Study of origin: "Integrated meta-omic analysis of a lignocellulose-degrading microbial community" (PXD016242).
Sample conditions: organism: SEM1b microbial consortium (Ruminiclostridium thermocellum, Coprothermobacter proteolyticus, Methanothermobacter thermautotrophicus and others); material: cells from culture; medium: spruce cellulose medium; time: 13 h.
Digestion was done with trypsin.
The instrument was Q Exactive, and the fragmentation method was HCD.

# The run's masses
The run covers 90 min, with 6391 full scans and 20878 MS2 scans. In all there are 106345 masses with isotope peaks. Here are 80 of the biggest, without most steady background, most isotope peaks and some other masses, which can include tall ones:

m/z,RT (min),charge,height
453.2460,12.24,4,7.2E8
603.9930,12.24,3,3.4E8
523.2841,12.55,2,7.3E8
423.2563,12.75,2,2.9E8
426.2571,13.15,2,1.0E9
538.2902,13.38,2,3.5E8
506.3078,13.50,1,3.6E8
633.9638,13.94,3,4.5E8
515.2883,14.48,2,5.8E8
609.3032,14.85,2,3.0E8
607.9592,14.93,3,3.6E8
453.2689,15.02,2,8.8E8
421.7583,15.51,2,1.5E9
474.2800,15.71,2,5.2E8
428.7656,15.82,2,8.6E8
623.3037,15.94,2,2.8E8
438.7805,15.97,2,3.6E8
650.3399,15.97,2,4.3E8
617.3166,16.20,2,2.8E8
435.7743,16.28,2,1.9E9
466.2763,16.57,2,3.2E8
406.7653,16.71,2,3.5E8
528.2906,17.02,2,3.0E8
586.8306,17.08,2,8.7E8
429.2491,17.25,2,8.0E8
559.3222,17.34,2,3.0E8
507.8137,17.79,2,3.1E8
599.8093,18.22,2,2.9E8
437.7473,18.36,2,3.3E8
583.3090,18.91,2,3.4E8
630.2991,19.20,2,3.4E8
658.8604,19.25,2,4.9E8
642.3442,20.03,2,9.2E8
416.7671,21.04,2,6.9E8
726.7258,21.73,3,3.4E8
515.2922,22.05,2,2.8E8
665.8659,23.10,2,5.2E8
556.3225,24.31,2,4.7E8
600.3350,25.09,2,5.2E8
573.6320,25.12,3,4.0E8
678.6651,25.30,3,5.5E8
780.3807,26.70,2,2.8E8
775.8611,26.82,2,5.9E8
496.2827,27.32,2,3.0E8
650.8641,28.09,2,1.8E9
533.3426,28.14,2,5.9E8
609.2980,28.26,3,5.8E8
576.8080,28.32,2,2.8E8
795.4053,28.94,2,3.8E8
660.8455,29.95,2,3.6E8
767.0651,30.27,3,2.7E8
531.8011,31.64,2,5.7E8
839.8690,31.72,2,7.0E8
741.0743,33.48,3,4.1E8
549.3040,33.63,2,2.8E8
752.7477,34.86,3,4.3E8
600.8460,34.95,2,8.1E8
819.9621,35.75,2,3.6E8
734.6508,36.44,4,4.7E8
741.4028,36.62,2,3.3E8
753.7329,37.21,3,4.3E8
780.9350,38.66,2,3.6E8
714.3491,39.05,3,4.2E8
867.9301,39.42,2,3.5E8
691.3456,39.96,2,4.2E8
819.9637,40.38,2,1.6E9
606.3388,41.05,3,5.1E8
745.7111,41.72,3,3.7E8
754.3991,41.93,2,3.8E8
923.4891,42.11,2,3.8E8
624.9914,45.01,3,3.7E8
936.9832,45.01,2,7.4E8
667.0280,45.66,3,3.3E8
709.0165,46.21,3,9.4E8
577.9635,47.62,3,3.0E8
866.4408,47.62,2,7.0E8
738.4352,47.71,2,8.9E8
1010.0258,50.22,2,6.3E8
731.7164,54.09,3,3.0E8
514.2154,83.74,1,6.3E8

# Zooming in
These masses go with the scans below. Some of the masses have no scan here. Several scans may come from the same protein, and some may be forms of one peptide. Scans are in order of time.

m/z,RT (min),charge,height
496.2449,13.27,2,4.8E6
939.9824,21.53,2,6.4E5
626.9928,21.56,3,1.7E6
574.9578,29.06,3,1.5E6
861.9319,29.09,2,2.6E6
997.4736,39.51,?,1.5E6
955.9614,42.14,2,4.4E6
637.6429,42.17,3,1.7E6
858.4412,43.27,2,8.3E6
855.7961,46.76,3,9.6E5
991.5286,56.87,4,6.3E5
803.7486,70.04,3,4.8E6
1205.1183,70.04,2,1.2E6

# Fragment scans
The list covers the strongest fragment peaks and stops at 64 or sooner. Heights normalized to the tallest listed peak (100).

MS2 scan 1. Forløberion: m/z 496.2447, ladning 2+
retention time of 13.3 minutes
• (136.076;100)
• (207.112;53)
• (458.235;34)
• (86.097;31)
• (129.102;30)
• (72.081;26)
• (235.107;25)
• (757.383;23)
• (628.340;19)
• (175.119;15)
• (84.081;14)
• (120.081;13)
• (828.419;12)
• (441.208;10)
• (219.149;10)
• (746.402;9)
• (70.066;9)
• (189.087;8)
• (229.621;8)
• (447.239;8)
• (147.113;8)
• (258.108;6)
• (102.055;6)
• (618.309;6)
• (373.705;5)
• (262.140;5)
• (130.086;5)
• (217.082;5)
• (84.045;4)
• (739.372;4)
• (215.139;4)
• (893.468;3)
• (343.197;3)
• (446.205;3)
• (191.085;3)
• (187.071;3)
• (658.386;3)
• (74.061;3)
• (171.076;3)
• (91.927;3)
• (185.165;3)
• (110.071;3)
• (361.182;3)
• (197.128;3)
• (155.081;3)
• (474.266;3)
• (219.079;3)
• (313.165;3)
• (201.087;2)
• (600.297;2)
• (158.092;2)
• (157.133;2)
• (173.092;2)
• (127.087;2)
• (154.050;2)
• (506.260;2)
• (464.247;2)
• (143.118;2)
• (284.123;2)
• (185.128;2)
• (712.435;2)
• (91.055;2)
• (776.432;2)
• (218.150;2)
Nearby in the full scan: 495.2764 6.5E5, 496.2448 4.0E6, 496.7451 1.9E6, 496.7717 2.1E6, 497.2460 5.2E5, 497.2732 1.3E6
Sequence: YAEGLPGER, 95%
Matched peaks:
- imm. P, 70.066
- imm. E-H2O, 84.045
- imm. L/I, 86.097
- imm. E, 102.055
- internal PG-CO, 127.087
- imm. Y, 136.076
- internal PG, 155.081
- y1-NH3, 158.092
- internal AE-CO, 173.092
- y1, 175.119
- internal EG, 187.071
- internal AE, 201.087
- a2, 207.112
- y4++, 229.621
- b2, 235.107
- internal AEG, 258.108
- internal PGE, 284.123
- y3, 361.182
- y4-NH3, 441.208
- y4, 458.235
- y6, 628.340
- y7-H2O, 739.372
- y7, 757.383
- y8, 828.419

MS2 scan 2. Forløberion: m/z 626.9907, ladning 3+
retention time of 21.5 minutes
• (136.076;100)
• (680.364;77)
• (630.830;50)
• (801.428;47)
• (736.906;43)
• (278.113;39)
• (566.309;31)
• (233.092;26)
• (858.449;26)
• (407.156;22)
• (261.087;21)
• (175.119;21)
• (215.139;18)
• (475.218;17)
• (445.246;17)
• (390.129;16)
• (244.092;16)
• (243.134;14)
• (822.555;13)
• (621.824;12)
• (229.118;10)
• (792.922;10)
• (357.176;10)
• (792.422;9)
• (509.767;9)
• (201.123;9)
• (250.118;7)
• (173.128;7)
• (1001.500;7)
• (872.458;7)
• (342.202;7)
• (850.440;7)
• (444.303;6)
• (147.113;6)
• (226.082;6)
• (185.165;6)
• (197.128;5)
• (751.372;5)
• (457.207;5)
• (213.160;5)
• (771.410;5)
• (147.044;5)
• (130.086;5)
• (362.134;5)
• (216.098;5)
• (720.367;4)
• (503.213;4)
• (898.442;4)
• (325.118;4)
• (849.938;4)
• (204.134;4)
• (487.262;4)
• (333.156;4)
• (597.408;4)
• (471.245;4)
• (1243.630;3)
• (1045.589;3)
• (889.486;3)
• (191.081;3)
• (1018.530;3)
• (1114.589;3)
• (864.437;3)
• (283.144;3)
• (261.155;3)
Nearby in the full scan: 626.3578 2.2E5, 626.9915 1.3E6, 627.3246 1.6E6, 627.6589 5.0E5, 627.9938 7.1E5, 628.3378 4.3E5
Sequence: YNELVEIETASGEIRR, 99%
Matched peaks:
- imm. Y, 136.076
- y1, 175.119
- internal LV-CO, 185.165
- internal VE-CO, 201.123
- internal LV, 213.160
- internal EL-CO, 215.139
- internal ASG, 216.098
- internal NE-H2O, 226.082
- internal VE, 229.118
- internal EL, 243.134
- internal NE, 244.092
- a2, 250.118
- b2-NH3, 261.087
- b2, 278.113
- internal ELV, 342.202
- internal NEL, 357.176
- b3-NH3, 390.129
- b3, 407.156
- y3, 444.303
- y8++, 445.246
- internal ELVE, 471.245
- b4-NH3, 503.213
- y9++, 509.767
- y10++, 566.309
- y11-H2O++, 621.824
- y11++, 630.830
- y12++, 680.364
- y13++, 736.906
- y7-NH3, 771.410
- y14-H2O++, 792.422
- y14-H2O++ isotope, 792.922
- y14++, 801.428
- y15-NH3++, 849.938
- y15-NH3++ isotope, 850.440
- y15++, 858.449
- y8-NH3, 872.458
- y8, 889.486
- y9-NH3, 1001.500
- y9, 1018.530
- y10-NH3, 1114.589
- y11-NH3, 1243.630

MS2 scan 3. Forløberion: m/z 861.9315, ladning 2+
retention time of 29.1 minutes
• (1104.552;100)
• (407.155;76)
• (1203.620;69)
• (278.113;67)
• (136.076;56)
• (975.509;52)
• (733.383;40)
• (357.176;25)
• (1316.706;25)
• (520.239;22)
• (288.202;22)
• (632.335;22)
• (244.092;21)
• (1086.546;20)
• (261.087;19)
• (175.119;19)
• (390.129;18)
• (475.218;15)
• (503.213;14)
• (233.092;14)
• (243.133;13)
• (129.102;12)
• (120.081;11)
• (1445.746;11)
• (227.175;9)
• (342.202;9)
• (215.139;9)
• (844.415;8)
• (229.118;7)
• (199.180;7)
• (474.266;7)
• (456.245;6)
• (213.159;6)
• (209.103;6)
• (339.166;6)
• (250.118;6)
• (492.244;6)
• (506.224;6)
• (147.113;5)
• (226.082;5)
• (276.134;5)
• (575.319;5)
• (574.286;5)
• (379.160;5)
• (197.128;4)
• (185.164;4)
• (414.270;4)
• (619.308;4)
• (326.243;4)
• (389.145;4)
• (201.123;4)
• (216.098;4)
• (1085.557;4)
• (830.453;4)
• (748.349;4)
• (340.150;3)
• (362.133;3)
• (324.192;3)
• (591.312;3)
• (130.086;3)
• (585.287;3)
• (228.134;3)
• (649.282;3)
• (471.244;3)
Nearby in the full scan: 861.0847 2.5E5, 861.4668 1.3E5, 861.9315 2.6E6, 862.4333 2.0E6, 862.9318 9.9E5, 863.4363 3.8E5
Relative to scan 2, the neutral mass is about 156.10 Da lighter. Shared peaks include scan 2's b2, b3 and y1. Shifted by that mass: that scan's y3 to 288.202 (y2 here), y8 to 733.383 (y7 here).
Sequence: YNELVEIETASGEIR, 99%
Matched peaks:
- imm. Y, 136.076
- y1, 175.119
- internal LV-CO, 185.164
- internal VE-CO, 201.123
- internal LV, 213.159
- internal EL-CO, 215.139
- internal ASG, 216.098
- internal NE-H2O, 226.082
- internal VE, 229.118
- internal EL, 243.133
- internal NE, 244.092
- a2, 250.118
- b2-NH3, 261.087
- b2, 278.113
- y2, 288.202
- internal ELV-H2O, 324.192
- internal NEL-H2O, 339.166
- internal ELV, 342.202
- internal NEL, 357.176
- a3, 379.160
- b3-H2O, 389.145
- b3-NH3, 390.129
- b3, 407.155
- internal NELV, 456.245
- internal ELVE, 471.244
- y4, 474.266
- a4, 492.244
- b4-NH3, 503.213
- b4, 520.239
- a5, 591.312
- b5, 619.308
- y6, 632.335
- y7, 733.383
- b6, 748.349
- b7-NH3, 844.415
- y9, 975.509
- y10-H2O, 1086.546
- y10, 1104.552
- y11, 1203.620
- y12, 1316.706
- y13, 1445.746

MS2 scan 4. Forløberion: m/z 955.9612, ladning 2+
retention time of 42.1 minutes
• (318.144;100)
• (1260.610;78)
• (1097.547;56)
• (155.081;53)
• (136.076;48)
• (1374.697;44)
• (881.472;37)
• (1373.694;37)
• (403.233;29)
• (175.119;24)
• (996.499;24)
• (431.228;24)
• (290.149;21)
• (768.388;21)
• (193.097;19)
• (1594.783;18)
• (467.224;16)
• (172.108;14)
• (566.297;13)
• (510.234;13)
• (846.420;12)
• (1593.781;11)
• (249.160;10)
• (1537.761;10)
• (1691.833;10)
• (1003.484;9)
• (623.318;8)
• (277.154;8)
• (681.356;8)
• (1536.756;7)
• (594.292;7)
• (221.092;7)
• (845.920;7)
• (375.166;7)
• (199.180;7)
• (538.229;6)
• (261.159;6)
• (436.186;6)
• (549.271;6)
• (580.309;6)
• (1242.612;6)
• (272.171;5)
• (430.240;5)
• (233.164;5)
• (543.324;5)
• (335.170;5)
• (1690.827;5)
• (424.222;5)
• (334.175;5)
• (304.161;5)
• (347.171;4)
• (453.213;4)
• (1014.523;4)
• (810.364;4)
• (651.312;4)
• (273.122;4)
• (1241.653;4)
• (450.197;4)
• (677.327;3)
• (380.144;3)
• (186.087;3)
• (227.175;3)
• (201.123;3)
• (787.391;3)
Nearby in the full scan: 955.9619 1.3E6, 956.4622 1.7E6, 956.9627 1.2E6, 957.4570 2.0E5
Sequence: GYPGYLYTDLSTIYER, 99%
Matched peaks:
- imm. Y, 136.076
- internal PG, 155.081
- y1, 175.119
- a2, 193.097
- internal LS, 201.123
- b2, 221.092
- internal YL-CO, 249.160
- internal YL, 277.154
- a3, 290.149
- y2, 304.161
- b3, 318.144
- internal GYL, 334.175
- a4, 347.171
- b4, 375.166
- internal YTD, 380.144
- internal PGYL, 431.228
- y3-NH3, 450.197
- y3, 467.224
- a5, 510.234
- b5, 538.229
- y4, 580.309
- internal PGYLY, 594.292
- a6, 623.318
- b6, 651.312
- y5, 681.356
- y6, 768.388
- y14++, 845.920
- y14++ isotope, 846.420
- y7, 881.472
- y8, 996.499
- y9, 1097.547
- y10, 1260.610
- y11, 1373.694
- y11 isotope, 1374.697
- y12, 1536.756
- y12 isotope, 1537.761
- y13, 1593.781
- y13 isotope, 1594.783
- y14, 1690.827

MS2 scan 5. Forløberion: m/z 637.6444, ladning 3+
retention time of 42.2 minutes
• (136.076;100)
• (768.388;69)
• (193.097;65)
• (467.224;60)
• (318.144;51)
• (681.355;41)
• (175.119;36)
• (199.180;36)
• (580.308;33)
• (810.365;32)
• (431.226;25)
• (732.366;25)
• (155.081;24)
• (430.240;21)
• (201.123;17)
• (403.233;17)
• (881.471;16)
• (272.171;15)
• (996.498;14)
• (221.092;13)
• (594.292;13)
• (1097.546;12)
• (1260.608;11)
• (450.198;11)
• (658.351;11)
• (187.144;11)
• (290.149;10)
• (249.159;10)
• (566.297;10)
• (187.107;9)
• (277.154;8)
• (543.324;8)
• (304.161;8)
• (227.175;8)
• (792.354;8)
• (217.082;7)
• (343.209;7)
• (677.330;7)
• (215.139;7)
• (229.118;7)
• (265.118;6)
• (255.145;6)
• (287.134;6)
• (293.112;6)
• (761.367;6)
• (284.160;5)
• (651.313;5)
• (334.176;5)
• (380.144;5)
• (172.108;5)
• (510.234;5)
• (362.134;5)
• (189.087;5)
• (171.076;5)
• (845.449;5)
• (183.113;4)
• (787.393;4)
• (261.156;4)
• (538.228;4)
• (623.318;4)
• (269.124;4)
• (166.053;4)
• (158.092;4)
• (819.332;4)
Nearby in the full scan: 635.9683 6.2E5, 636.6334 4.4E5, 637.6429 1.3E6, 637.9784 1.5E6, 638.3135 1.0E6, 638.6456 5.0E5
Same neutral mass as scan 4, in a different charge state and at about the same time. The peaks in common include scan 4's y3, y4, y5, y6, y7, y8, y9 and y10.
Sequence: GYPGYLYTDLSTIYER, 99%
Matched peaks:
- imm. Y, 136.076
- internal PG, 155.081
- y1-NH3, 158.092
- internal ST-H2O, 171.076
- y1, 175.119
- internal LS-H2O, 183.113
- internal TI-CO, 187.144
- internal ST, 189.087
- a2, 193.097
- internal LS, 201.123
- internal TI, 215.139
- internal TD, 217.082
- b2, 221.092
- internal DL, 229.118
- internal YL-CO, 249.159
- internal YT, 265.118
- internal YL, 277.154
- y2-NH3, 287.134
- a3, 290.149
- internal YE, 293.112
- y2, 304.161
- b3, 318.144
- internal GYL, 334.176
- internal YTD-H2O, 362.134
- internal YTD, 380.144
- internal PGYL, 431.226
- y3-NH3, 450.198
- y3, 467.224
- a5, 510.234
- b5, 538.228
- y4, 580.308
- internal PGYLY, 594.292
- a6, 623.318
- b6, 651.313
- y5, 681.355
- y6, 768.388
- y7, 881.471
- y8, 996.498
- y9, 1097.546
- y10, 1260.608

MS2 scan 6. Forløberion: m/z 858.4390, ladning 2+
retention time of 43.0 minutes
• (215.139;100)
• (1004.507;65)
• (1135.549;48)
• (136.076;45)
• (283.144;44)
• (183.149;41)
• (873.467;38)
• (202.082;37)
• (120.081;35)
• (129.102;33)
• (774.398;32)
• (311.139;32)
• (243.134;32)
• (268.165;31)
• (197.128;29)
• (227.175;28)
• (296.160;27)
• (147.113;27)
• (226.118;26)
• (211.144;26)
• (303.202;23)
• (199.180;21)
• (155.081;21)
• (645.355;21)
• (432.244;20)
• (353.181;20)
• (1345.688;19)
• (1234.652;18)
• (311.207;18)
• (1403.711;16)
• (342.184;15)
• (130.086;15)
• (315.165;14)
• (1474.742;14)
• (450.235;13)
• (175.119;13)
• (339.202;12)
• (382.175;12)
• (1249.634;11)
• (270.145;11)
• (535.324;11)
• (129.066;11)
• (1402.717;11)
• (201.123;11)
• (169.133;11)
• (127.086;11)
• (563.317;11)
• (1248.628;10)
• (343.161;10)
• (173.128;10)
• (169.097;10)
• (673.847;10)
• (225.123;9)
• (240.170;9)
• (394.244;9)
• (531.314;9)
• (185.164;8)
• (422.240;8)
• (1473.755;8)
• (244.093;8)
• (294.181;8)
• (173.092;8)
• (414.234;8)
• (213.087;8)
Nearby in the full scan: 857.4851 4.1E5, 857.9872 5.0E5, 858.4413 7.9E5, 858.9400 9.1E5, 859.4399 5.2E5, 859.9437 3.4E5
Sequence: EIAGPLMMVENVEGVK, 99%
Matched peaks:
- internal GP-CO, 127.086
- internal AG, 129.066
- y1-H2O, 129.102
- y1-NH3, 130.086
- y1, 147.113
- internal GP, 155.081
- internal PL-CO, 183.149
- internal PL, 211.144
- a2, 215.139
- b2-H2O, 225.123
- internal AGP, 226.118
- b2, 243.134
- internal EN, 244.093
- internal GPL, 268.165
- b3-H2O, 296.160
- y3, 303.202
- internal IAGP, 339.202
- internal PLM, 342.184
- internal VEN, 343.161
- b4-H2O, 353.181
- y4-H2O, 414.234
- y4, 432.244
- b5-H2O, 450.235
- y5, 531.314
- b6-H2O, 563.317
- y6, 645.355
- y7, 774.398
- y8, 873.467
- y9, 1004.507
- y10, 1135.549
- y11, 1248.628
- y11 isotope, 1249.634
- y12, 1345.688
- y13, 1402.717
- y13 isotope, 1403.711
- y14, 1473.755

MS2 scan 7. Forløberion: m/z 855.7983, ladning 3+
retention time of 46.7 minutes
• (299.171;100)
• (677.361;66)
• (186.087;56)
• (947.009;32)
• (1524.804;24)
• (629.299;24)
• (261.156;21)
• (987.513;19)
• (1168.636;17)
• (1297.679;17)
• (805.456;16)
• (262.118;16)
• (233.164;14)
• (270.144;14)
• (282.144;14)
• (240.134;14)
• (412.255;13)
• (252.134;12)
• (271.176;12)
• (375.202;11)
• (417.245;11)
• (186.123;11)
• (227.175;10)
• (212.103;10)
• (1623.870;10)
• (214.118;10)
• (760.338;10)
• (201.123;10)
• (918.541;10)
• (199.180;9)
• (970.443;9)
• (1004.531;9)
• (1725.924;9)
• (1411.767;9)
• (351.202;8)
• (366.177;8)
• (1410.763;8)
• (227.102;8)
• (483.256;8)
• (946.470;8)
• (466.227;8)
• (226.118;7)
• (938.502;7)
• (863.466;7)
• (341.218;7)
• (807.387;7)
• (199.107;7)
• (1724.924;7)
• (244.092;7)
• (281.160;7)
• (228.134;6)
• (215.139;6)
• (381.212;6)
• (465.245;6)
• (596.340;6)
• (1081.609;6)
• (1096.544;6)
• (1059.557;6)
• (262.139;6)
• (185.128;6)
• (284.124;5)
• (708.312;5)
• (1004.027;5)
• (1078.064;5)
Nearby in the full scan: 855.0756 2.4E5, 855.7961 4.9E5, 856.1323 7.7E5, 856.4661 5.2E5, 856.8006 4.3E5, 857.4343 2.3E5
Sequence: NAILFNPATVNLESYLKPYGVNK, 99%
Matched peaks:
- internal AI, 185.128
- b2, 186.087
- internal VN-CO, 186.123
- internal IL-CO, 199.180
- internal TV, 201.123
- internal NP, 212.103
- internal VN, 214.118
- internal IL, 227.175
- internal NL, 228.134
- internal PAT-H2O, 252.134
- y2, 261.156
- internal FN, 262.118
- internal PAT, 270.144
- a3, 271.176
- b3-H2O, 281.160
- b3-NH3, 282.144
- b3, 299.171
- internal LFN, 375.202
- b4, 412.255
- y4, 417.245
- internal PATVN, 483.256
- internal PATVNL, 596.340
- y6, 677.361
- y7, 805.456
- y8, 918.541
- y17-NH3++, 938.502
- y17++, 947.009
- y18++, 1004.027
- y18++ isotope, 1004.531
- y9, 1081.609
- y10, 1168.636
- y11, 1297.679
- y12, 1410.763
- y12 isotope, 1411.767
- y13, 1524.804
- y14, 1623.870
- y15, 1724.924
- y15 isotope, 1725.924

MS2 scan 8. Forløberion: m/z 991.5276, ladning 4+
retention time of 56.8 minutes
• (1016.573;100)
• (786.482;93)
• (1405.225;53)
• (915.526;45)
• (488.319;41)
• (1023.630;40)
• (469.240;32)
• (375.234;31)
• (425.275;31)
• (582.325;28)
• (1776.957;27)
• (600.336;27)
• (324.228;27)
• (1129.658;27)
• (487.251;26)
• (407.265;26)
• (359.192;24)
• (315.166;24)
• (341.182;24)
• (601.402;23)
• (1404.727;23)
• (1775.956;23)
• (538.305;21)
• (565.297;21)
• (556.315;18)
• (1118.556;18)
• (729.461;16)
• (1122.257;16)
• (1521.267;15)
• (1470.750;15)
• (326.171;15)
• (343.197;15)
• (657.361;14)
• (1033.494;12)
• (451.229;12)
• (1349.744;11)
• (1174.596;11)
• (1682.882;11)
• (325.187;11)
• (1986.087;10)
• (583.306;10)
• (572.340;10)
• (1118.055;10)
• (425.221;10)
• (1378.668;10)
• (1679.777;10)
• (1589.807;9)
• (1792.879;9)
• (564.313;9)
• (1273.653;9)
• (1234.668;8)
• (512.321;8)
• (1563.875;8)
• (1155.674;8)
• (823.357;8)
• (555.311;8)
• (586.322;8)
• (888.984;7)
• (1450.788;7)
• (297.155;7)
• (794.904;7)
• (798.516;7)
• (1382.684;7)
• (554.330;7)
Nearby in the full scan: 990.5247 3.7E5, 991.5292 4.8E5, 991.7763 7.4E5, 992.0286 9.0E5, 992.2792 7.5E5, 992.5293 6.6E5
Sequence: unassigned

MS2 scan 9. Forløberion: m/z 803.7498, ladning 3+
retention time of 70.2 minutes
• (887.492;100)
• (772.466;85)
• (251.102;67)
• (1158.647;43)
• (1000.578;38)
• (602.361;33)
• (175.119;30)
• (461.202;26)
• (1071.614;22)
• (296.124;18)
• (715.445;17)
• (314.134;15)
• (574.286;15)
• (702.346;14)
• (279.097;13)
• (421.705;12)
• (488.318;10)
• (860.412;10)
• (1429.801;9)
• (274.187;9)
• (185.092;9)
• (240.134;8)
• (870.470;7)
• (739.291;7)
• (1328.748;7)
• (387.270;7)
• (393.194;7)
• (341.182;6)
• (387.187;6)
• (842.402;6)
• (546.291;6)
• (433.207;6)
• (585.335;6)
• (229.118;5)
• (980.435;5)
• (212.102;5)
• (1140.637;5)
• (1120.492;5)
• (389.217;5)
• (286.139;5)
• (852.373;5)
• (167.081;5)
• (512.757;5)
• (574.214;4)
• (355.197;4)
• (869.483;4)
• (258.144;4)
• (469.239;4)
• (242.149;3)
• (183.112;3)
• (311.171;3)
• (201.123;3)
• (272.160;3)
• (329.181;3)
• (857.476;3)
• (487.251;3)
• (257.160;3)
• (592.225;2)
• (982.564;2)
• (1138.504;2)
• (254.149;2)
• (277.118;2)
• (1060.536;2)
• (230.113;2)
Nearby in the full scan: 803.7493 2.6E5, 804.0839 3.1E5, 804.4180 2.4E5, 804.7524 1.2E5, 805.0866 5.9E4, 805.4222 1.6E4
Sequence: DYPSEFIQTGISAIDGLNTLVR, 99%
Matched peaks:
- internal PS-H2O, 167.081
- y1, 175.119
- internal IS-H2O, 183.112
- internal PS, 185.092
- internal IS, 201.123
- internal QT-H2O, 212.102
- internal ID, 229.118
- internal QT, 230.113
- internal GIS-H2O, 240.134
- internal IQ, 242.149
- a2, 251.102
- internal TGI-H2O, 254.149
- y2-NH3, 257.160
- internal GIS, 258.144
- internal TGI, 272.160
- y2, 274.187
- internal EF, 277.118
- b2, 279.097
- internal IDG, 286.139
- internal PSE-H2O, 296.124
- internal LNT-H2O, 311.171
- internal PSE, 314.134
- internal LNT, 329.181
- internal SAID, 387.187
- y3, 387.270
- internal FIQ, 389.217
- internal PSEF, 461.202
- y4, 488.318
- b5-H2O, 574.214
- internal PSEFI, 574.286
- y5-NH3, 585.335
- b5, 592.225
- y5, 602.361
- internal PSEFIQ, 702.346
- y6, 715.445
- b6, 739.291
- y7, 772.466
- b7, 852.373
- y8-H2O, 869.483
- y8-NH3, 870.470
- y8, 887.492
- b8, 980.435
- y9-H2O, 982.564
- y9, 1000.578
- y10, 1071.614
- b10-H2O, 1120.492
- b10, 1138.504
- y11-H2O, 1140.637
- y11, 1158.647
- y13, 1328.748
- y14, 1429.801

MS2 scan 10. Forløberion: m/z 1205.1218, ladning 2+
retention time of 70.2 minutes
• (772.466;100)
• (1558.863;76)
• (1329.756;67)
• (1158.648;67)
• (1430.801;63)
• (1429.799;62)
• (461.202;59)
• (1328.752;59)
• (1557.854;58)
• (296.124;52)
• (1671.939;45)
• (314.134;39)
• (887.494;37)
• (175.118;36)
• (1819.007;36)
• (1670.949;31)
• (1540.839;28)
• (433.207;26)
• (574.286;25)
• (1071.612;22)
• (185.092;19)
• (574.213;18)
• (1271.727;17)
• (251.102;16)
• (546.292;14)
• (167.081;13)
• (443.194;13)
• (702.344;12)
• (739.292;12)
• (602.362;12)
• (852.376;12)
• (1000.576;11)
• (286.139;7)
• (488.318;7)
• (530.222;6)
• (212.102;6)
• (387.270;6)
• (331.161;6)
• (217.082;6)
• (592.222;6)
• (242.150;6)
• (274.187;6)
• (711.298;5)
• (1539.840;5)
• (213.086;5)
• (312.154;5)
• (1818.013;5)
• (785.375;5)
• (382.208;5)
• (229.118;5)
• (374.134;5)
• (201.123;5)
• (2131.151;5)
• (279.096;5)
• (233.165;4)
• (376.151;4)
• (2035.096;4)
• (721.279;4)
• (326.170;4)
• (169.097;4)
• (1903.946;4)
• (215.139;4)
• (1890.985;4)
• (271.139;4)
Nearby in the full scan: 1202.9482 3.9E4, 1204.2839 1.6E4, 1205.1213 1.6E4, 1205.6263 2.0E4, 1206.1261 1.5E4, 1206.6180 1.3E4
The same neutral mass as scan 9, in a different charge state and at about the same time. Recurring here: scan 9's y5, y7, y8, y9, y10, y11, y13 and y14.
Sequence: DYPSEFIQTGISAIDGLNTLVR, 99%
Matched peaks:
- internal PS-H2O, 167.081
- y1, 175.118
- internal PS, 185.092
- internal IS, 201.123
- internal TL, 215.139
- internal SE, 217.082
- internal ID, 229.118
- internal IQ, 242.150
- a2, 251.102
- y2, 274.187
- b2, 279.096
- internal IDG, 286.139
- internal PSE-H2O, 296.124
- internal PSE, 314.134
- b3, 376.151
- y3, 387.270
- internal PSEF, 461.202
- y4, 488.318
- b5-H2O, 574.213
- internal PSEFI, 574.286
- b5, 592.222
- y5, 602.362
- internal PSEFIQ, 702.344
- a6, 711.298
- b6-H2O, 721.279
- b6, 739.292
- y7, 772.466
- b7, 852.376
- y8, 887.494
- y9, 1000.576
- y10, 1071.612
- y11, 1158.648
- y12, 1271.727
- y13, 1328.752
- y13 isotope, 1329.756
- y14, 1429.799
- y14 isotope, 1430.801
- y15-H2O, 1539.840
- y15-NH3, 1540.839
- y15, 1557.854
- y15 isotope, 1558.863
- y16, 1670.949
- y16 isotope, 1671.939
- y17, 1818.013
- y20, 2131.151

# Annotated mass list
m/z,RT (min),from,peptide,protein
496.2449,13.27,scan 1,YAEGLPGER,glyA
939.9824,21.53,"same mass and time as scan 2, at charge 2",YNELVEIETASGEIRR,atpB
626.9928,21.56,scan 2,YNELVEIETASGEIRR,atpB
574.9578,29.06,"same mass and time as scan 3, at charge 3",YNELVEIETASGEIR,atpB
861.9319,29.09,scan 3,YNELVEIETASGEIR,atpB
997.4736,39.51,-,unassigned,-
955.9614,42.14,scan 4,GYPGYLYTDLSTIYER,atpB
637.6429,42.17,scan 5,GYPGYLYTDLSTIYER,atpB
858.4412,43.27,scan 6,EIAGPLMMVENVEGVK,atpB
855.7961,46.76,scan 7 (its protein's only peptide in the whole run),NAILFNPATVNLESYLKPYGVNK,DUF2974 domain-containing protein (A3DBB5) (rests on one peptide)
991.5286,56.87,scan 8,unassigned,-
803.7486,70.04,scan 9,DYPSEFIQTGISAIDGLNTLVR,atpB
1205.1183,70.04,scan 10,DYPSEFIQTGISAIDGLNTLVR,atpB

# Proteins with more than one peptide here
- Scans 2, 3, 4, 5, 6, 9 and 10: 5 peptides of V-type ATP synthase beta chain (atpB, F4LR49, Tepidanaerobacter acetatoxydans). These scans cover residues 10-41, 122-143 and 272-287 of its 460 residues.